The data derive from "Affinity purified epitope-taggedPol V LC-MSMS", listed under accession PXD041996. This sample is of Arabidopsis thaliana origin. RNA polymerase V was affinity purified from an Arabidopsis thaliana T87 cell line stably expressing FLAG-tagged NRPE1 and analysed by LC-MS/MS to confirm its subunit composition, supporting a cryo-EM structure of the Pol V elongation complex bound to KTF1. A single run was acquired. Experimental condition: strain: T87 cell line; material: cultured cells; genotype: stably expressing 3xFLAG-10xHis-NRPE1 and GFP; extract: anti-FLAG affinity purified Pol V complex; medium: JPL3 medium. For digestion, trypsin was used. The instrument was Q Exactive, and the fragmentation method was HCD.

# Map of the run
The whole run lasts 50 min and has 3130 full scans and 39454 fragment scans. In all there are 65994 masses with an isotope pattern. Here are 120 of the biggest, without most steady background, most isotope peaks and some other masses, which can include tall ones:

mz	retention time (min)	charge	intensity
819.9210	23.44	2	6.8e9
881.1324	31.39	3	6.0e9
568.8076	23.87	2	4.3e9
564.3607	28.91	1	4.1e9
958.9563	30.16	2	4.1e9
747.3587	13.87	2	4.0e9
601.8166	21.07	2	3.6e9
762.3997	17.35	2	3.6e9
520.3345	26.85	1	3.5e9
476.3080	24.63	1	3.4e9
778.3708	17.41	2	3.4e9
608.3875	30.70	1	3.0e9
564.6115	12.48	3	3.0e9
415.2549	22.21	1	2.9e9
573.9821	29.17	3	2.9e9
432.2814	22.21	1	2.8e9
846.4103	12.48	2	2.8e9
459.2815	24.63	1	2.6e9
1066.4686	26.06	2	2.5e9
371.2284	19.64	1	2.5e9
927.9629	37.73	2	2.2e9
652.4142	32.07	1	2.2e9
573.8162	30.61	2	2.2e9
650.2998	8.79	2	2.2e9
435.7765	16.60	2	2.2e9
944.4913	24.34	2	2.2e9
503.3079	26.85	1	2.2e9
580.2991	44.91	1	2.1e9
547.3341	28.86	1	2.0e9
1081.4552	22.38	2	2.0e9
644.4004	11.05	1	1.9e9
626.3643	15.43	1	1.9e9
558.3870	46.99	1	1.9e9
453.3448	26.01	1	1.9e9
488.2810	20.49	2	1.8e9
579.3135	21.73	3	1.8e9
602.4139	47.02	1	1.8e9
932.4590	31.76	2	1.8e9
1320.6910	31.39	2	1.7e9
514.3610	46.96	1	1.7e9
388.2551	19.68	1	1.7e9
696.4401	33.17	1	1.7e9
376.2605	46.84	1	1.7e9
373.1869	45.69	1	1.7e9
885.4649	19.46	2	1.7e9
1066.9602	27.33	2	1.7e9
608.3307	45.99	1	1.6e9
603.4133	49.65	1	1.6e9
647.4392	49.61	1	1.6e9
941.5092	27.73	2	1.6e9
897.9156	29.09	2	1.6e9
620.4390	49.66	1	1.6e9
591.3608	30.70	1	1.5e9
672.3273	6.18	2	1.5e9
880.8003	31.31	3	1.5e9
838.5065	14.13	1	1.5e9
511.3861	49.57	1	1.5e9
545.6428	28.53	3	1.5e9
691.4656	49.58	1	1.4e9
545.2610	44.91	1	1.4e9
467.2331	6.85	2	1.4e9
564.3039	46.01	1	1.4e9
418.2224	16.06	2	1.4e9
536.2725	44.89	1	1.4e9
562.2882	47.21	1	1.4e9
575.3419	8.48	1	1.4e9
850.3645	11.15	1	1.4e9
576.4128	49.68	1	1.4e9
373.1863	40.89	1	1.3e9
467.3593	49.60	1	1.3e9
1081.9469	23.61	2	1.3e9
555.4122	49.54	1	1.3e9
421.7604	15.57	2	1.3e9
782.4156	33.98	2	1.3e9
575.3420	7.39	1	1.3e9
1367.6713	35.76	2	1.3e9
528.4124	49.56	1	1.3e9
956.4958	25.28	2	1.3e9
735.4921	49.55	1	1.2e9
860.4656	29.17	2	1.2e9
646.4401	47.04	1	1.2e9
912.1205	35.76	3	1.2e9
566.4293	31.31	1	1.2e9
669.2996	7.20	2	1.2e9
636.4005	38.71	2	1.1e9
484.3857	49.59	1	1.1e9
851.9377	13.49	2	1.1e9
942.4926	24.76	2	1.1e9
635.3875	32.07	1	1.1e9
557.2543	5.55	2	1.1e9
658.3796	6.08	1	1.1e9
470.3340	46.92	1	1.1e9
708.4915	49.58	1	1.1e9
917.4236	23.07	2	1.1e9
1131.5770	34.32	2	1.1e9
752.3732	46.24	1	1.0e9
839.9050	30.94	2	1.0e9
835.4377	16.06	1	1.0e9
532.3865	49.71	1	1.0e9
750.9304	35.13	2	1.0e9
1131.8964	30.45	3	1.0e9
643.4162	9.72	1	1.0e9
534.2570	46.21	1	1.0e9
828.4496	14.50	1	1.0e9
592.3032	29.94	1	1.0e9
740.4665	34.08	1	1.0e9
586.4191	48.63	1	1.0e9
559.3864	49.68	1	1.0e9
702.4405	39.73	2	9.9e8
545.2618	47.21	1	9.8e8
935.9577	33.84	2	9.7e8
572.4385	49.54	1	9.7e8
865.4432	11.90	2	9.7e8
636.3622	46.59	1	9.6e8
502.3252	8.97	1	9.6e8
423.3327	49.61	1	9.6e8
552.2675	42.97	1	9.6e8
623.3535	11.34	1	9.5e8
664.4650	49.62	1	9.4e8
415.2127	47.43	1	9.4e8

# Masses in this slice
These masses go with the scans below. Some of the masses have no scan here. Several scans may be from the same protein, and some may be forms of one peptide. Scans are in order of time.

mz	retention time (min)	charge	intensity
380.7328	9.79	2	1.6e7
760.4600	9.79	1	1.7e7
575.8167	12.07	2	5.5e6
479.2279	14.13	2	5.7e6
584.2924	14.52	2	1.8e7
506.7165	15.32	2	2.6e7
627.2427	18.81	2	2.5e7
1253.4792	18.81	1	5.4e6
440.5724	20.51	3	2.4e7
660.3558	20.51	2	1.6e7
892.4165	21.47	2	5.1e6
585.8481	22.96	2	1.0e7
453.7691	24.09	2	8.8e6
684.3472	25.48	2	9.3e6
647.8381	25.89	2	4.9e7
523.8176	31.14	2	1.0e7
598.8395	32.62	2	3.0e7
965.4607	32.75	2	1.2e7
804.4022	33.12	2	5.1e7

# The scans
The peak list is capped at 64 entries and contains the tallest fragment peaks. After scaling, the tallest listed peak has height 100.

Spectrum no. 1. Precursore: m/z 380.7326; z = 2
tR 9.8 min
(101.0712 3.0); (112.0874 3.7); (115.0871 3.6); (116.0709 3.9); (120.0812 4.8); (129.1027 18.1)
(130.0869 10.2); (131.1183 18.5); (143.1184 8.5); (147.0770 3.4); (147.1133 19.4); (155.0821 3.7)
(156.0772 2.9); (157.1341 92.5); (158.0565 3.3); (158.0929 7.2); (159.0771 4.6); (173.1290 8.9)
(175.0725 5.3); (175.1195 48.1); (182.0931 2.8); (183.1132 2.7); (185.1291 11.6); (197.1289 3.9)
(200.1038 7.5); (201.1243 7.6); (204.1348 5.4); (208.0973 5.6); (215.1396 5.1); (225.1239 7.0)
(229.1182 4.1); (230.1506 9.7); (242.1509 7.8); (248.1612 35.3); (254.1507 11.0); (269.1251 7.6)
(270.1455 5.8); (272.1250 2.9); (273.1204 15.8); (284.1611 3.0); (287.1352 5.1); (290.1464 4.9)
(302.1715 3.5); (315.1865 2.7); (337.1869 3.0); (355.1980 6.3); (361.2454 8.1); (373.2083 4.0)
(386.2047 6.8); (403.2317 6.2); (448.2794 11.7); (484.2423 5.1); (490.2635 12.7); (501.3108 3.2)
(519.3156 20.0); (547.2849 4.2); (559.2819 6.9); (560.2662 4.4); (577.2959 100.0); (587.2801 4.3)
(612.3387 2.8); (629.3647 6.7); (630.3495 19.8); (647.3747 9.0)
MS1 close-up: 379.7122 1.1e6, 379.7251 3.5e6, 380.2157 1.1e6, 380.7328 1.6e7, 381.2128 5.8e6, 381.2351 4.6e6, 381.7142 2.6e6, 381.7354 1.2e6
Plausible peptides:
1. IQASLTK [high]
Source protein: Inorganic pyrophosphatase 2 (At1g17710, Q9FZ62)
Annotation: 248.16 (y2), 519.32 (y5), 630.35 (y6-NH3), 147.11 (y1), 129.10 (y1-H2O), 448.28 (y4), 130.09 (y1-NH3), 230.15 (y2-H2O), 647.37 (y6), 361.25 (y3), 242.15 (b2), 269.13 (QAS-H2O internal), 225.12 (b2-NH3), 629.36 (y6-H2O), 287.14 (QAS internal), 373.21 (ASLT internal), 302.17 (SLT internal), 284.16 (SLT-H2O internal), 101.07 (immonium Q), 315.19 (y6-H2O²⁺)

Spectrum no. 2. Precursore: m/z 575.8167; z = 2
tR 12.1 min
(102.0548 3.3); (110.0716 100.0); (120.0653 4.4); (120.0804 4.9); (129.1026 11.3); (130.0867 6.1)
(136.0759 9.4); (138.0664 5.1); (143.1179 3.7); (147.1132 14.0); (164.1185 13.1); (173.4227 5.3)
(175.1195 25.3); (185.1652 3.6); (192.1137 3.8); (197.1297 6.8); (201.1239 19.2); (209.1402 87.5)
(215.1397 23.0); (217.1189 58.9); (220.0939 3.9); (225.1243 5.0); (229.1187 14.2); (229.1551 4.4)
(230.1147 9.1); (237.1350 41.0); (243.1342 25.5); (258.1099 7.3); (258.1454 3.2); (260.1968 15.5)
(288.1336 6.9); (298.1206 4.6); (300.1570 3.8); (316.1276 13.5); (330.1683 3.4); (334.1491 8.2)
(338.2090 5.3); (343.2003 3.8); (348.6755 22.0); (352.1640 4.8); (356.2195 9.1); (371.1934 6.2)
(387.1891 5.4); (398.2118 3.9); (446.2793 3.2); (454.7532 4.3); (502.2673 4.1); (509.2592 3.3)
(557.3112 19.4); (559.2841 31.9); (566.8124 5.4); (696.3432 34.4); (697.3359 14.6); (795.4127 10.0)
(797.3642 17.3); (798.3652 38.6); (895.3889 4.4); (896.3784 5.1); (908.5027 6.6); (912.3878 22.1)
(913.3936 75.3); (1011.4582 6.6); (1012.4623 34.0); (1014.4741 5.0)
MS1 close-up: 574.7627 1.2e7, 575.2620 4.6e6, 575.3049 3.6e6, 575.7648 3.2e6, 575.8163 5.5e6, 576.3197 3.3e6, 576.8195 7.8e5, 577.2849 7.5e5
Plausible peptides:
1. EILVHGPTER [high]
Source protein: 4-hydroxy-tetrahydrodipicolinate reductase 2, chloroplastic (DAPB2, Q8LB01)
Annotation: 110.07 (immonium H), 696.34 (y6), 559.28 (y5), 243.13 (b2), 175.12 (y1), 215.14 (a2), 348.68 (y6²⁺), 795.41 (y7), 356.22 (b3), 908.50 (y8), 566.81 (precursor-H2O²⁺), 338.21 (b3-H2O), 225.12 (b2-H2O), 454.75 (y8²⁺), 502.27 (y4), 398.21 (y7²⁺), 102.05 (a1)

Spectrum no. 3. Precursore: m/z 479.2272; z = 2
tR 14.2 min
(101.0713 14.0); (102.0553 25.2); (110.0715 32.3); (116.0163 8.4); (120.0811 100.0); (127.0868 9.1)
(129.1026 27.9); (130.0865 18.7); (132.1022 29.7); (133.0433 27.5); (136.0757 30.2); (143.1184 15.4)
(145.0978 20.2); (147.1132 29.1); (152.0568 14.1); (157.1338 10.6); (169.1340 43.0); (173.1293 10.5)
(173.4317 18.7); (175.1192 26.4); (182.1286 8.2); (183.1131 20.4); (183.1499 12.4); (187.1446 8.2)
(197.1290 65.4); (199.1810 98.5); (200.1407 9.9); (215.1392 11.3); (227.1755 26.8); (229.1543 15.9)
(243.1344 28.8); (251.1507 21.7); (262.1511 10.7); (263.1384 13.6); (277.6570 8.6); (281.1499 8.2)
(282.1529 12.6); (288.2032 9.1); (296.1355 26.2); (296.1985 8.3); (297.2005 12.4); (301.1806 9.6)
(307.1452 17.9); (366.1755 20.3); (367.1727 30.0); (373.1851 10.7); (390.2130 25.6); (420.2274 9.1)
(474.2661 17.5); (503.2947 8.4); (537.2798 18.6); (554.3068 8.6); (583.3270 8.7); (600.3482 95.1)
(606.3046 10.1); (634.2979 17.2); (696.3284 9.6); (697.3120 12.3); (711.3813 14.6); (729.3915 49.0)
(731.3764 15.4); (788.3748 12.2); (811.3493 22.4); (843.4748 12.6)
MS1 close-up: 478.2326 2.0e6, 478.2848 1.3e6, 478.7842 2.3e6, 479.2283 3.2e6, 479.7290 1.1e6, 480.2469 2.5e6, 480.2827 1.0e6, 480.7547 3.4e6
Plausible peptides:
1. SAHALGC(+57.02)EL [medium]
Source protein: Inorganic pyrophosphatase 2 (At1g17710, Q9FZ62), if the peptide is right
Annotation: 110.07 (immonium H), 367.17 (b4), 132.10 (y1), 243.13 (y2-H2O), 133.04 (immonium C(cam)), 296.14 (b3), 102.06 (immonium E), 537.28 (b6), 697.31 (b7)

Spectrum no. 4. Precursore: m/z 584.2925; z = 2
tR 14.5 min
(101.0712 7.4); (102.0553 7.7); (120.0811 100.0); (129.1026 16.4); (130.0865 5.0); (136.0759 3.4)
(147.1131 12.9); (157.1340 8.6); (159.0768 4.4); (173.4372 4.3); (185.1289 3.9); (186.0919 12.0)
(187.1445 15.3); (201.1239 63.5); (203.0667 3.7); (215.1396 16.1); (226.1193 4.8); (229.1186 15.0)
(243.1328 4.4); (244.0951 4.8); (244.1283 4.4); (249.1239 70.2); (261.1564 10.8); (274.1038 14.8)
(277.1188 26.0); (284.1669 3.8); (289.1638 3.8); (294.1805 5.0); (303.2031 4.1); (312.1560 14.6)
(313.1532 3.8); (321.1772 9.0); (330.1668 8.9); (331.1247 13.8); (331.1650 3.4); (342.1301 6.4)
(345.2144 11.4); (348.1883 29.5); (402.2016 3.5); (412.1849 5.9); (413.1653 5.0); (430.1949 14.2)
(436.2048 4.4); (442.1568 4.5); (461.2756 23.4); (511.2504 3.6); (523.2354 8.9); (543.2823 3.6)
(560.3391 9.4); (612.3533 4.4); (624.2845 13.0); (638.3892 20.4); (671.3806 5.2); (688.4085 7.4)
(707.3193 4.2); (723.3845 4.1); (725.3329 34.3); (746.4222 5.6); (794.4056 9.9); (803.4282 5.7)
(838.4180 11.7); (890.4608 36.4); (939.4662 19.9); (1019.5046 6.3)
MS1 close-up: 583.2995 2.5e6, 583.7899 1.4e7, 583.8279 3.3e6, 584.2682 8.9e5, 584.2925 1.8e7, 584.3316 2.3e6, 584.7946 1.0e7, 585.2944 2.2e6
Plausible peptides:
1. DITLTTSDSSK [high]
Source protein: Bifunctional dihydrofolate reductase-thymidylate synthase 1 (THY-1, Q05762)
Annotation: 201.12 (a2), 725.33 (y7), 939.47 (y9), 129.10 (y1-H2O), 229.12 (b2), 312.16 (b3-H2O), 624.28 (y6), 147.11 (y1), 838.42 (y8), 321.18 (y3), 330.17 (b3), 523.24 (y5), 130.09 (y1-NH3), 436.20 (y4), 707.32 (y7-H2O)
Likely co-fragmented peptide: TGDVGGVYDGVK/2 at m/z 583.79, with 159.08 (b2), 274.10 (b3), 303.20 (y3), 430.19 (b5), 794.41 (y8)

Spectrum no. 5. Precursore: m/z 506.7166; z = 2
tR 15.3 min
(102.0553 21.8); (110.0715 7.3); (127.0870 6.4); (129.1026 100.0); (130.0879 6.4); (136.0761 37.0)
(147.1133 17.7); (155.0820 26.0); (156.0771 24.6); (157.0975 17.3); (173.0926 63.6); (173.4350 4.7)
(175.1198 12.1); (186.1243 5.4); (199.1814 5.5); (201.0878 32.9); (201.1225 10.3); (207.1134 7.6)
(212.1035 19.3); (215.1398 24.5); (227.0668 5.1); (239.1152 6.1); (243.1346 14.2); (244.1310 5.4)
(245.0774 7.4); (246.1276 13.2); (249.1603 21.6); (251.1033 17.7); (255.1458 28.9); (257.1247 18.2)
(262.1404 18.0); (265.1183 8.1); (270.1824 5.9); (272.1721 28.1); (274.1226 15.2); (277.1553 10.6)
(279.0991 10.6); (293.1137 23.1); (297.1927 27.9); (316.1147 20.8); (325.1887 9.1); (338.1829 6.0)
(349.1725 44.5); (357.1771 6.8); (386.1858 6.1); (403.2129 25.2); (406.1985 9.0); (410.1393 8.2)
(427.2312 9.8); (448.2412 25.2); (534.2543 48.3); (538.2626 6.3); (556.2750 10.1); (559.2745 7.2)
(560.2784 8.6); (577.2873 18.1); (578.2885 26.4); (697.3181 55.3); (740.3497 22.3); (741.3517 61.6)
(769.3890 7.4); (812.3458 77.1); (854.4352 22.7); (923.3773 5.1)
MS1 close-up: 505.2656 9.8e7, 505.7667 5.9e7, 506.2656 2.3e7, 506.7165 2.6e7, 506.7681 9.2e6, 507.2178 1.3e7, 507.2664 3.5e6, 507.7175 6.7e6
Plausible peptides:
1. AEDYMMPR [high]
Source protein: Inorganic pyrophosphatase 2 (At1g17710, Q9FZ62)
Annotation: 812.35 (y6), 173.09 (a2), 697.32 (y5), 534.25 (y4), 136.08 (immonium Y), 201.09 (b2), 255.15 (y2-NH3), 272.17 (y2), 403.21 (y3), 102.06 (immonium E), 316.11 (b3), 175.12 (y1), 410.14 (DYM internal), 386.19 (y3-NH3), 923.38 (y7-H2O)

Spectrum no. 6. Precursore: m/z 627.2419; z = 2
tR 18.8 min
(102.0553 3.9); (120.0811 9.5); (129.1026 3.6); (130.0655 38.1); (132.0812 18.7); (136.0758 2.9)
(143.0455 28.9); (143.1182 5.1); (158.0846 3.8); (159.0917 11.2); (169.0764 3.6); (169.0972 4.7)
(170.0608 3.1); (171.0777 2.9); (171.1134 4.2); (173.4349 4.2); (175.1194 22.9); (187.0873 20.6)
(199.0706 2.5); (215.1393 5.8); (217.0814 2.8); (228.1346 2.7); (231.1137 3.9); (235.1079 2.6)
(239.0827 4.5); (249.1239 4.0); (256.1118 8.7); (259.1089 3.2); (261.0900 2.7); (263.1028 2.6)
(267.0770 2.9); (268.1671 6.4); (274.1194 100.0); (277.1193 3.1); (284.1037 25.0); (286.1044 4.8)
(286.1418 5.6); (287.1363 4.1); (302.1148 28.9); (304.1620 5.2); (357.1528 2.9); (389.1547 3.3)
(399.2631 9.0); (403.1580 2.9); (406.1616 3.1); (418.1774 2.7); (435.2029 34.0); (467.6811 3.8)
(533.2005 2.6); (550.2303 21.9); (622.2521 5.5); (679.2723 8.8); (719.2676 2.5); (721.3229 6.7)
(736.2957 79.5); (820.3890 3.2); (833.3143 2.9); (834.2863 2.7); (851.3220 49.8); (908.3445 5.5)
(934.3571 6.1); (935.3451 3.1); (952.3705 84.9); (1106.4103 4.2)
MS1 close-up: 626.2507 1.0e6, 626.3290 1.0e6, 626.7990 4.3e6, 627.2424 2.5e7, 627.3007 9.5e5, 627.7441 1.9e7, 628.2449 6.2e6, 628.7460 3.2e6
Plausible peptides:
1. DWTDGEDMER [high]
Source protein: Inorganic pyrophosphatase 2 (At1g17710, Q9FZ62)
Annotation: 274.12 (a2), 952.37 (y8), 736.30 (y6), 851.32 (y7), 435.20 (y3), 302.11 (b2), 284.10 (b2-H2O), 175.12 (y1), 550.23 (y4), 159.09 (immonium W), 679.27 (y5), 934.36 (y8-H2O), 304.16 (y2), 287.14 (y2-NH3), 102.06 (immonium E), 467.68 (y8-H2O²⁺), 935.35 (y8-NH3), 833.31 (y7-H2O), 403.16 (b3), 217.08 (TD internal), 418.18 (y3-NH3), 261.09 (ME internal), 533.20 (y4-NH3), 719.27 (y6-NH3), 199.07 (TD-H2O internal)

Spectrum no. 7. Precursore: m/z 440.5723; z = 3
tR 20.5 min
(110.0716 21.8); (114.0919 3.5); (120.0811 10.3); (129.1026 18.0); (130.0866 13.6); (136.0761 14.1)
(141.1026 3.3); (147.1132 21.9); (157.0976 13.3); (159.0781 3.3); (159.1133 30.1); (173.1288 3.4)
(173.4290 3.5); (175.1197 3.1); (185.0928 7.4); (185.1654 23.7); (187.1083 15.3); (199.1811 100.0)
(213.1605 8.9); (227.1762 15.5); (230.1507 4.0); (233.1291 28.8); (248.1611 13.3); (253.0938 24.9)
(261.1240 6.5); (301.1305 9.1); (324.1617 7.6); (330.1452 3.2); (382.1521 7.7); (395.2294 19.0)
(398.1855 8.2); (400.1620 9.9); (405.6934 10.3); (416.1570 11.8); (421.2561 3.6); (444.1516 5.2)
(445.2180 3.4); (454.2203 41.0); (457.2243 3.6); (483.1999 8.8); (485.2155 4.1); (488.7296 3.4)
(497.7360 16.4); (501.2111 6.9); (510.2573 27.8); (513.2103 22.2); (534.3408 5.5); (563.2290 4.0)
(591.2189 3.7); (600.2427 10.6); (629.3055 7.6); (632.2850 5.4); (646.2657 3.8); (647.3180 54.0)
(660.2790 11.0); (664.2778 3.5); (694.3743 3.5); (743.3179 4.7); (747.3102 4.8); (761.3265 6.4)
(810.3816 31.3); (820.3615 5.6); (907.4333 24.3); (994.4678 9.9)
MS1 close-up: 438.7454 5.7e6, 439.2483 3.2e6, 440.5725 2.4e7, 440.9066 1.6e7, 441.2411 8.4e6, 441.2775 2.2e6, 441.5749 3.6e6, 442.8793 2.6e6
Plausible peptides:
1. LIVSPYHDFTK [high]
Source protein: Inorganic pyrophosphatase 2 (At1g17710, Q9FZ62)
Annotation: 199.18 (a2), 647.32 (y5), 454.22 (y7²⁺), 810.38 (y6), 159.11 (VS-CO internal), 233.13 (PY-CO internal), 510.26 (y4), 253.09 (HD internal), 907.43 (y7), 185.17 (IV-CO internal), 513.21 (PYHD internal), 147.11 (y1), 110.07 (immonium H), 395.23 (y3), 129.10 (y1-H2O), 497.74 (y8²⁺), 227.18 (b2), 187.11 (VS internal), 136.08 (immonium Y), 130.09 (y1-NH3), 157.10 (SP-CO internal), 248.16 (y2), 416.16 (YHD internal), 660.28 (PYHDF internal), 405.69 (y6²⁺), 120.08 (immonium F), 994.47 (y8), 400.16 (HDF internal), 301.13 (YH internal), 213.16 (IV internal), 398.19 (PYH internal), 324.16 (y5²⁺), 629.31 (y5-H2O), 185.09 (SP internal), 501.21 (HDFT internal), 261.12 (PY internal), 761.33 (PYHDFT internal), 485.22 (SPYH internal), 563.23 (YHDF internal), 230.15 (y2-H2O), 445.22 (y7-H2O²⁺), 488.73 (y8-H2O²⁺)

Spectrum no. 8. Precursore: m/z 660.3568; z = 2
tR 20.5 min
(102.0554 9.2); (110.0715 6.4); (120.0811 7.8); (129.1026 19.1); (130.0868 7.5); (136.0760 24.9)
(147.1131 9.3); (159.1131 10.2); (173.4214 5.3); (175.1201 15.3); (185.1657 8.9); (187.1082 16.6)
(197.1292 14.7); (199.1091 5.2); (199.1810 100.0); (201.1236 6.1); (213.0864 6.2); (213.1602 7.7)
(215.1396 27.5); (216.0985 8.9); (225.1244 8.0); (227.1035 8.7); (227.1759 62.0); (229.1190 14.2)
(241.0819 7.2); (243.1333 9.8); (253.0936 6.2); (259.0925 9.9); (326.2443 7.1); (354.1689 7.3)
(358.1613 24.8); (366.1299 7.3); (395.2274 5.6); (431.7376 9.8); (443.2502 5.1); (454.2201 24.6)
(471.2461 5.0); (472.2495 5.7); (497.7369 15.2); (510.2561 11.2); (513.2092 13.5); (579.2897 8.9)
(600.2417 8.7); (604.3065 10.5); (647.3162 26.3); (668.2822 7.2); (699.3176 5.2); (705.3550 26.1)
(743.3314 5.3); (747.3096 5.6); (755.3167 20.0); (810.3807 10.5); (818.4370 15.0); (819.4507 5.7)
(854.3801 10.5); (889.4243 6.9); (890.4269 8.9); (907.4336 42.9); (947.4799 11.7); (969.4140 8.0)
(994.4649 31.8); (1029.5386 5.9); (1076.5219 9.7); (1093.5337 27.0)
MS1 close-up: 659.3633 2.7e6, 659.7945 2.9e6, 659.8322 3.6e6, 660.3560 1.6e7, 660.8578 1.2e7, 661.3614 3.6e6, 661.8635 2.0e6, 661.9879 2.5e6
Same neutral mass as scan 7, in a different charge state and at about the same time. Shared peaks include that scan's y3, y4, y5, y6, y7, y7²⁺, y8 and y8²⁺.
Plausible peptides:
1. LIVSPYHDFTK [high]
Source protein: Inorganic pyrophosphatase 2 (At1g17710, Q9FZ62)
Annotation: 199.18 (a2), 227.18 (b2), 907.43 (y7), 994.46 (y8), 1093.53 (y9), 647.32 (y5), 136.08 (immonium Y), 454.22 (y7²⁺), 129.10 (y1-H2O), 187.11 (VS internal), 497.74 (y8²⁺), 513.21 (PYHD internal), 510.26 (y4), 810.38 (y6), 159.11 (VS-CO internal), 147.11 (y1), 185.17 (IV-CO internal), 120.08 (immonium F), 213.16 (IV internal), 130.09 (y1-NH3), 326.24 (b3), 889.42 (y7-H2O), 110.07 (immonium H), 253.09 (HD internal), 395.23 (y3)

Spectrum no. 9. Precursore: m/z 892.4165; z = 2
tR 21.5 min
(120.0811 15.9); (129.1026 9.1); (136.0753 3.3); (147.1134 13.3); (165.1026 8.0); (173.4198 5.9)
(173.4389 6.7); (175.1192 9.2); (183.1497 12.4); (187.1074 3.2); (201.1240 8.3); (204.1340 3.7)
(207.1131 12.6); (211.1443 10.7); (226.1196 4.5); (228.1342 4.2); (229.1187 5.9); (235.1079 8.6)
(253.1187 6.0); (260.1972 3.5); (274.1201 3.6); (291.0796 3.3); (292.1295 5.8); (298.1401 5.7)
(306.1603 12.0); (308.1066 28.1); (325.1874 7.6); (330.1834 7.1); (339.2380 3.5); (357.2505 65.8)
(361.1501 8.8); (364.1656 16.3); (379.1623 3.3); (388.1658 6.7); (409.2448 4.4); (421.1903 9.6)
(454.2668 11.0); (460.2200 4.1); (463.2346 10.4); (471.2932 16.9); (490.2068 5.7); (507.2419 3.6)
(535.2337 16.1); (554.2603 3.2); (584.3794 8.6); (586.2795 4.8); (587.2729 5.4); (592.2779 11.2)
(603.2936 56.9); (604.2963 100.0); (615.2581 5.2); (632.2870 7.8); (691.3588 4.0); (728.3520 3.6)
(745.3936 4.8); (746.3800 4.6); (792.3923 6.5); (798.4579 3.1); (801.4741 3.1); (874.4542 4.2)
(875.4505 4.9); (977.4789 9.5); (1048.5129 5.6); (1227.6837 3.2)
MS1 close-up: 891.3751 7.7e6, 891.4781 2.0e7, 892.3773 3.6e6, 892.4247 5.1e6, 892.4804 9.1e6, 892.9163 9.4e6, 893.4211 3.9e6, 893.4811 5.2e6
Plausible peptides:
1. SFGSVEEAGQTVEVC(+57.02)GK [high]
Source protein: 4-hydroxy-tetrahydrodipicolinate reductase 2, chloroplastic (DAPB2, Q8LB01)
Annotation: 364.17 (y3), 120.08 (immonium F), 147.11 (y1), 207.11 (a2), 592.28 (y5), 463.23 (y4), 977.48 (y9), 129.10 (y1-H2O), 361.15 (b4-H2O), 235.11 (b2), 792.39 (y7), 292.13 (b3), 1048.51 (y10), 460.22 (b5-H2O), 204.13 (y2), 274.12 (b3-H2O), 379.16 (b4), 187.11 (y2-NH3)

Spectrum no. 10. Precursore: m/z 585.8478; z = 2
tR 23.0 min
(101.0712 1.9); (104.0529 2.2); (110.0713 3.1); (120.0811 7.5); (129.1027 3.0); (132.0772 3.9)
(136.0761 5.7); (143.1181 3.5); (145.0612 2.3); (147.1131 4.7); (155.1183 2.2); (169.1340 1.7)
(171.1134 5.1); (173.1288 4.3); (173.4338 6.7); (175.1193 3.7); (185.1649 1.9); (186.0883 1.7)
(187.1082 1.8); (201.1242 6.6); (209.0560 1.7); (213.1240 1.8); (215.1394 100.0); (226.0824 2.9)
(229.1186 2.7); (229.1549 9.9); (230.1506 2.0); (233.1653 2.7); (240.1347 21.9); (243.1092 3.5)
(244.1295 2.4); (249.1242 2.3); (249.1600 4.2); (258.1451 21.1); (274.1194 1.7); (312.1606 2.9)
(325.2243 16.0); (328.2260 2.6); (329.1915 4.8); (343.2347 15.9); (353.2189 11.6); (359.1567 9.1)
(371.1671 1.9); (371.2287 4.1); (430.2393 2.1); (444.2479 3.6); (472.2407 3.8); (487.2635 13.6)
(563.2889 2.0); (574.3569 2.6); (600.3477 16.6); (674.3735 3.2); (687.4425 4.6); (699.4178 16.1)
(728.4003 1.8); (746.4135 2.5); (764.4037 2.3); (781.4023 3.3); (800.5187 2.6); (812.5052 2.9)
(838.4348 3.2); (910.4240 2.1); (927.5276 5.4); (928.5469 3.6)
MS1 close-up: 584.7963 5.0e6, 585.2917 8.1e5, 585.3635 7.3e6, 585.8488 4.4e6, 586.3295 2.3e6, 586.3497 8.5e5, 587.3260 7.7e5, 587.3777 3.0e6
Plausible peptides:
1. NQQLLNTLVK [fairly high]
Source protein: Small-subunit processome Utp12 domain-containing protein (AN1_LOCUS21918, A0A654G0A7)
Annotation: 229.15 (y2-NH3), 147.11 (y1), 687.44 (y6), 243.11 (b2), 129.10 (y1-H2O), 226.08 (b2-NH3), 574.36 (y5), 800.52 (y7), 371.17 (b3), 101.07 (immonium Q)

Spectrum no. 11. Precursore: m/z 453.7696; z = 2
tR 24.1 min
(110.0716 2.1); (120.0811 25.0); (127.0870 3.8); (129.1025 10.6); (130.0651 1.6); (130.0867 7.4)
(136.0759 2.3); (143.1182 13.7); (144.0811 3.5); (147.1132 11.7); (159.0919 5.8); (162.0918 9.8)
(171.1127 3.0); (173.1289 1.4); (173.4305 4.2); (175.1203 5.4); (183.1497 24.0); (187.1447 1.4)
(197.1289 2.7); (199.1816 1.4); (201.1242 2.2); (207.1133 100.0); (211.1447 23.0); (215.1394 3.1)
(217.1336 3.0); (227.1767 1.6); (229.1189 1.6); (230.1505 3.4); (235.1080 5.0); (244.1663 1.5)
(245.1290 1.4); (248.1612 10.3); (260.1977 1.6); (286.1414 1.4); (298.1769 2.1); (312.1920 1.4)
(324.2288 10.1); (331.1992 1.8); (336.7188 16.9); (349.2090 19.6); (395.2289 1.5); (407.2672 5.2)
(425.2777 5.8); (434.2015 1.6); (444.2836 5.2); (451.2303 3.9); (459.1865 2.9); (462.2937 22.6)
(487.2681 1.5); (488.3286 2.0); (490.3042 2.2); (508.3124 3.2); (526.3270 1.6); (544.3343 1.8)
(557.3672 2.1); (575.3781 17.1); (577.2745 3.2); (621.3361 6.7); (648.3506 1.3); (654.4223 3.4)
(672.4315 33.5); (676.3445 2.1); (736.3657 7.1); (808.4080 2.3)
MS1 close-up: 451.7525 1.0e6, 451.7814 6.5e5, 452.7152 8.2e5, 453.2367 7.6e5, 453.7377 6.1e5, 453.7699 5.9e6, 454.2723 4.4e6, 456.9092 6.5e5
Plausible peptides:
1. SFPLLTTK [high]
Source protein: Bifunctional dihydrofolate reductase-thymidylate synthase 1 (THY-1, Q05762)
Annotation: 207.11 (a2), 672.43 (y6), 120.08 (immonium F), 183.15 (PL-CO internal), 211.14 (PL internal), 462.29 (y4), 349.21 (y3), 575.38 (y5), 336.72 (y6²⁺), 147.11 (y1), 129.10 (y1-H2O), 248.16 (y2), 324.23 (PLL internal), 130.09 (y1-NH3), 425.28 (PLLT internal), 444.28 (y4-H2O), 235.11 (b2), 654.42 (y6-H2O), 230.15 (y2-H2O), 215.14 (LT internal), 217.13 (FP-CO internal), 197.13 (LT-H2O internal), 557.37 (y5-H2O), 331.20 (y3-H2O), 227.18 (LL internal), 526.33 (PLLTT internal), 245.13 (FP internal), 199.18 (LL-CO internal), 187.14 (LT-CO internal)

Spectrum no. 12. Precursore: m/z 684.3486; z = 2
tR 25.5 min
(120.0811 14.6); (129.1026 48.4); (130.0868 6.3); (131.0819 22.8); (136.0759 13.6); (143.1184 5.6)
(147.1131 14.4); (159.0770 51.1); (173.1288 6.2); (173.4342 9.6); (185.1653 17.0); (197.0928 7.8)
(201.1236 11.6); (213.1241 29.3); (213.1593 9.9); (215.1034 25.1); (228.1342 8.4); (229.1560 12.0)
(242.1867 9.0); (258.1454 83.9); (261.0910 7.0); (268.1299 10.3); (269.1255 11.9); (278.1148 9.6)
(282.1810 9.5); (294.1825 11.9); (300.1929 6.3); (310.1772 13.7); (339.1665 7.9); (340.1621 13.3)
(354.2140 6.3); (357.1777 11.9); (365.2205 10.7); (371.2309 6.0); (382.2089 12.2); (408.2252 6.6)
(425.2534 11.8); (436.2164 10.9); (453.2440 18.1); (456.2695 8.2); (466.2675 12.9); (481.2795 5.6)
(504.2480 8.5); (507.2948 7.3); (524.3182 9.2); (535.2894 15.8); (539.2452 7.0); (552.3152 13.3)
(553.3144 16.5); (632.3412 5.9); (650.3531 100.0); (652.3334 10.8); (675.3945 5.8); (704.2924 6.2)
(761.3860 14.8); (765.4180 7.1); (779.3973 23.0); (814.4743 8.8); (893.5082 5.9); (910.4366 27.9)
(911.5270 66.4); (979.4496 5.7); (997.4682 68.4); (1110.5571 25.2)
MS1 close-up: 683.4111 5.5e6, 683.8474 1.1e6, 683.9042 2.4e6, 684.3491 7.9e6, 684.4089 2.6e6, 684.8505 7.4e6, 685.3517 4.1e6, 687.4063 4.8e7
Plausible peptides:
1. SAVLSMEPSTAFK [high]
Source protein: Small-subunit processome Utp12 domain-containing protein (AN1_LOCUS21918, A0A654G0A7)
Annotation: 650.35 (y6), 258.15 (b3), 997.47 (y9), 159.08 (b2), 129.10 (y1-H2O), 910.44 (y8), 1110.56 (y10), 779.40 (y7), 131.08 (a2), 185.17 (VL-CO internal), 535.29 (y5-H2O), 761.39 (y7-H2O), 120.08 (immonium F), 147.11 (y1), 466.27 (y4), 294.18 (y2), 357.18 (PSTA internal), 201.12 (LS internal), 365.22 (y3), 213.16 (VL internal), 282.18 (VLS-H2O internal), 504.25 (PSTAF internal), 261.09 (ME internal), 300.19 (VLS internal), 130.09 (y1-NH3), 173.13 (LS-CO internal), 371.23 (b4), 632.34 (y6-H2O), 979.45 (y9-H2O)

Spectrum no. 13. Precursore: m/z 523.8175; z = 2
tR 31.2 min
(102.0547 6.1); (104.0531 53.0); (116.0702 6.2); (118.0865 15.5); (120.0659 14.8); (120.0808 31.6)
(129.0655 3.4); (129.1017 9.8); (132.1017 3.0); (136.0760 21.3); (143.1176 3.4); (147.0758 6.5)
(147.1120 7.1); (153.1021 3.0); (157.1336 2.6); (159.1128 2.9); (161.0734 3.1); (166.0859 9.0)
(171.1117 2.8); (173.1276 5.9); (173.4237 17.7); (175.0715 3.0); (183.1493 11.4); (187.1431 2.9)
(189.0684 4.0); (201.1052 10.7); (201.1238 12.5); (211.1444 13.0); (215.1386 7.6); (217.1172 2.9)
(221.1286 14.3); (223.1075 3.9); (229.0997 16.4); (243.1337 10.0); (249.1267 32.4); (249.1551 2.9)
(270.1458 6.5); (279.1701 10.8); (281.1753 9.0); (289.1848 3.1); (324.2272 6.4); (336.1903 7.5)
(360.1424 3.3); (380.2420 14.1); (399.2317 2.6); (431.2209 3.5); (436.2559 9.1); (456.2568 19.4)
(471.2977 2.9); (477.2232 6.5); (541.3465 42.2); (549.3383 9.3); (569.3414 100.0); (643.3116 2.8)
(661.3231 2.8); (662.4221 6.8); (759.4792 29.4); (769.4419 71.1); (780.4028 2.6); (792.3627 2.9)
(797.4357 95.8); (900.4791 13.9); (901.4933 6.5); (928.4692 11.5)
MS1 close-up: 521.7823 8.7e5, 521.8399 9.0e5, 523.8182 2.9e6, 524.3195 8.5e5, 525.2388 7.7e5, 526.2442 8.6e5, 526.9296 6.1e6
Plausible peptides:
1. SSLPLIFAAK [high]
Source protein: Small-subunit processome Utp12 domain-containing protein (AN1_LOCUS21918, A0A654G0A7)
Annotation: 120.08 (immonium F), 759.48 (y7), 380.24 (y7²⁺), 201.12 (y2-NH3), 129.10 (y1-H2O), 549.34 (y5), 436.26 (y4), 147.11 (y1), 662.42 (y6), 147.08 (a2), 270.15 (b3-H2O), 289.18 (y3), 175.07 (b2), 471.30 (y9-H2O²⁺)

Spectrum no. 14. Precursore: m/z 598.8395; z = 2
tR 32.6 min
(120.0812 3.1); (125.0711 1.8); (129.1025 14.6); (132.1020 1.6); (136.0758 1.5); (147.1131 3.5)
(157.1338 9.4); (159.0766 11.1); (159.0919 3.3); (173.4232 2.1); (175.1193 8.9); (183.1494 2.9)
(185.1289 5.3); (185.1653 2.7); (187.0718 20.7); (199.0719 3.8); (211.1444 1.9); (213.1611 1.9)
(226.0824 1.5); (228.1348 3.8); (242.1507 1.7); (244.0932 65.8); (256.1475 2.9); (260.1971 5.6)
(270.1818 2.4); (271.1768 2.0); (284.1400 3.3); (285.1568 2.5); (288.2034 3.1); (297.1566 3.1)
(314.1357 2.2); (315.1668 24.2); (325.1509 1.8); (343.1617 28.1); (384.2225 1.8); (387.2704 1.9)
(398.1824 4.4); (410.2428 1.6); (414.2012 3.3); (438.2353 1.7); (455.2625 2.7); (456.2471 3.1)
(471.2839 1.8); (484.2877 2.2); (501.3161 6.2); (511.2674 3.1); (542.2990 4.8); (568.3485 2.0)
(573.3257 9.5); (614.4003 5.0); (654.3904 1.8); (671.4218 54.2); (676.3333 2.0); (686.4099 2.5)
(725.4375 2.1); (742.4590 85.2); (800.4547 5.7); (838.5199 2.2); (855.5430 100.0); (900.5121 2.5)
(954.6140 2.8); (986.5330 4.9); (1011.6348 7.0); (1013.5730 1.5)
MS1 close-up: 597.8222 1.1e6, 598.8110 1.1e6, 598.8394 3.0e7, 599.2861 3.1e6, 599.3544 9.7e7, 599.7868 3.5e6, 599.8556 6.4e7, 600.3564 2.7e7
Plausible peptides:
1. LPWNLPTDLK [fairly high]
Source protein: Bifunctional dihydrofolate reductase-thymidylate synthase 1 (THY-1, Q05762) (or a close relative)
Annotation: 129.10 (y1-H2O), 573.33 (y5), 800.45 (y7), 260.20 (y2), 986.53 (y8), 542.30 (y9²⁺), 147.11 (y1), 159.09 (immonium W), 511.27 (b4), 183.15 (a2), 686.41 (y6), 211.14 (b2)

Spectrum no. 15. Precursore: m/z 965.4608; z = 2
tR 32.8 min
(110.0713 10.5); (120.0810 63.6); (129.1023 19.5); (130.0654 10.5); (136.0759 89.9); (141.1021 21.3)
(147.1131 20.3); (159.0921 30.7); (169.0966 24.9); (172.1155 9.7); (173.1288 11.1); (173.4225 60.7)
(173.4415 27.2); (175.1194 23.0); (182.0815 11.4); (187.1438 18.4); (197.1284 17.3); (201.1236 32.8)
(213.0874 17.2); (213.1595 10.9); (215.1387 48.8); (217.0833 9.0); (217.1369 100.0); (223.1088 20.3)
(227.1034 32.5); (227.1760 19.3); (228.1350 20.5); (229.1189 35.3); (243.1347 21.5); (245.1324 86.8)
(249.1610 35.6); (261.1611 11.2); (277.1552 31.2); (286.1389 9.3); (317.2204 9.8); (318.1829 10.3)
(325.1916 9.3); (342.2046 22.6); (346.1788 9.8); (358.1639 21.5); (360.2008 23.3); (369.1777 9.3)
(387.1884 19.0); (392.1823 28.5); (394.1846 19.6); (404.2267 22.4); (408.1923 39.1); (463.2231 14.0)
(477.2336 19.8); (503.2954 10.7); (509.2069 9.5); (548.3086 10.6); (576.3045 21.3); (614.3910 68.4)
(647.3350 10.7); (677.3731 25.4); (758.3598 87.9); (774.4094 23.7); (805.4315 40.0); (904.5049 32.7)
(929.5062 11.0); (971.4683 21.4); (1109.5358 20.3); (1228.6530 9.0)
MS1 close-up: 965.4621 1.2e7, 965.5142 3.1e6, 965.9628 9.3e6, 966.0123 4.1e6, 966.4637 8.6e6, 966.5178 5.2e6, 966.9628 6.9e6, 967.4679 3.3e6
Plausible peptides:
1. MIYLGDGAGDYC(+57.02)PSLGLK [fairly high]
Source protein: Inorganic pyrophosphatase 2 (At1g17710, Q9FZ62)
Annotation: 217.14 (a2), 136.08 (immonium Y), 245.13 (b2), 614.39 (y6), 408.19 (b3), 774.41 (y7), 1109.54 (y10), 147.11 (y1), 129.10 (y1-H2O), 317.22 (y3), 286.14 (LGD internal)

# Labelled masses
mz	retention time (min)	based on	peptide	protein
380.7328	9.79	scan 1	IQASLTK	At1g17710
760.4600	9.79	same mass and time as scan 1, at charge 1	IQASLTK	At1g17710
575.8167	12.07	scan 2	EILVHGPTER	DAPB2
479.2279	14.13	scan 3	SAHALGC(+57.02)EL (uncertain)	At1g17710, if the peptide is right
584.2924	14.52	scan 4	DITLTTSDSSK	THY-1
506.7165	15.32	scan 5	AEDYMMPR	At1g17710
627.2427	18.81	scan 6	DWTDGEDMER	At1g17710
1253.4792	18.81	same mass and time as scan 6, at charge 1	DWTDGEDMER	At1g17710
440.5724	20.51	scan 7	LIVSPYHDFTK	At1g17710
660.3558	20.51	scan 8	LIVSPYHDFTK	At1g17710
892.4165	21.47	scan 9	SFGSVEEAGQTVEVC(+57.02)GK	DAPB2
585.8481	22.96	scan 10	NQQLLNTLVK	Small-subunit processome Utp12 domain-containing protein (A0A654G0A7)
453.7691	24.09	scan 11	SFPLLTTK	THY-1
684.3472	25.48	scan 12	SAVLSMEPSTAFK	Small-subunit processome Utp12 domain-containing protein (A0A654G0A7)
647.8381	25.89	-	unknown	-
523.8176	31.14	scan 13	SSLPLIFAAK	Small-subunit processome Utp12 domain-containing protein (A0A654G0A7)
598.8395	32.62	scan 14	LPWNLPTDLK	THY-1 (or a close relative)
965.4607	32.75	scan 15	MIYLGDGAGDYC(+57.02)PSLGLK	At1g17710
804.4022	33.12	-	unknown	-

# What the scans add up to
- Scans 1, 5, 6, 7, 8 and 15: 5 peptides of Inorganic pyrophosphatase 2 (At1g17710, Q9FZ62). These scans cover residues 133-143, 164-170, 177-202 and 224-233 of its 279 residues. Scan 3 may belong here too.
- Scans 2 and 9: 2 peptides of 4-hydroxy-tetrahydrodipicolinate reductase 2, chloroplastic (DAPB2, Q8LB01). These scans cover residues 105-131 of its 349 residues.
- Scans 4, 11 and 14: 3 peptides of Bifunctional dihydrofolate reductase-thymidylate synthase 1 (THY-1, Q05762). These scans cover residues 40-49, 53-63 and 276-283 of its 519 residues. 1 of the peptides could also come from a close relative.
- Scans 10, 12 and 13: 3 peptides of Small-subunit processome Utp12 domain-containing protein (AN1_LOCUS21918, A0A654G0A7). These scans cover residues 304-313, 471-483 and 524-533 of its 615 residues.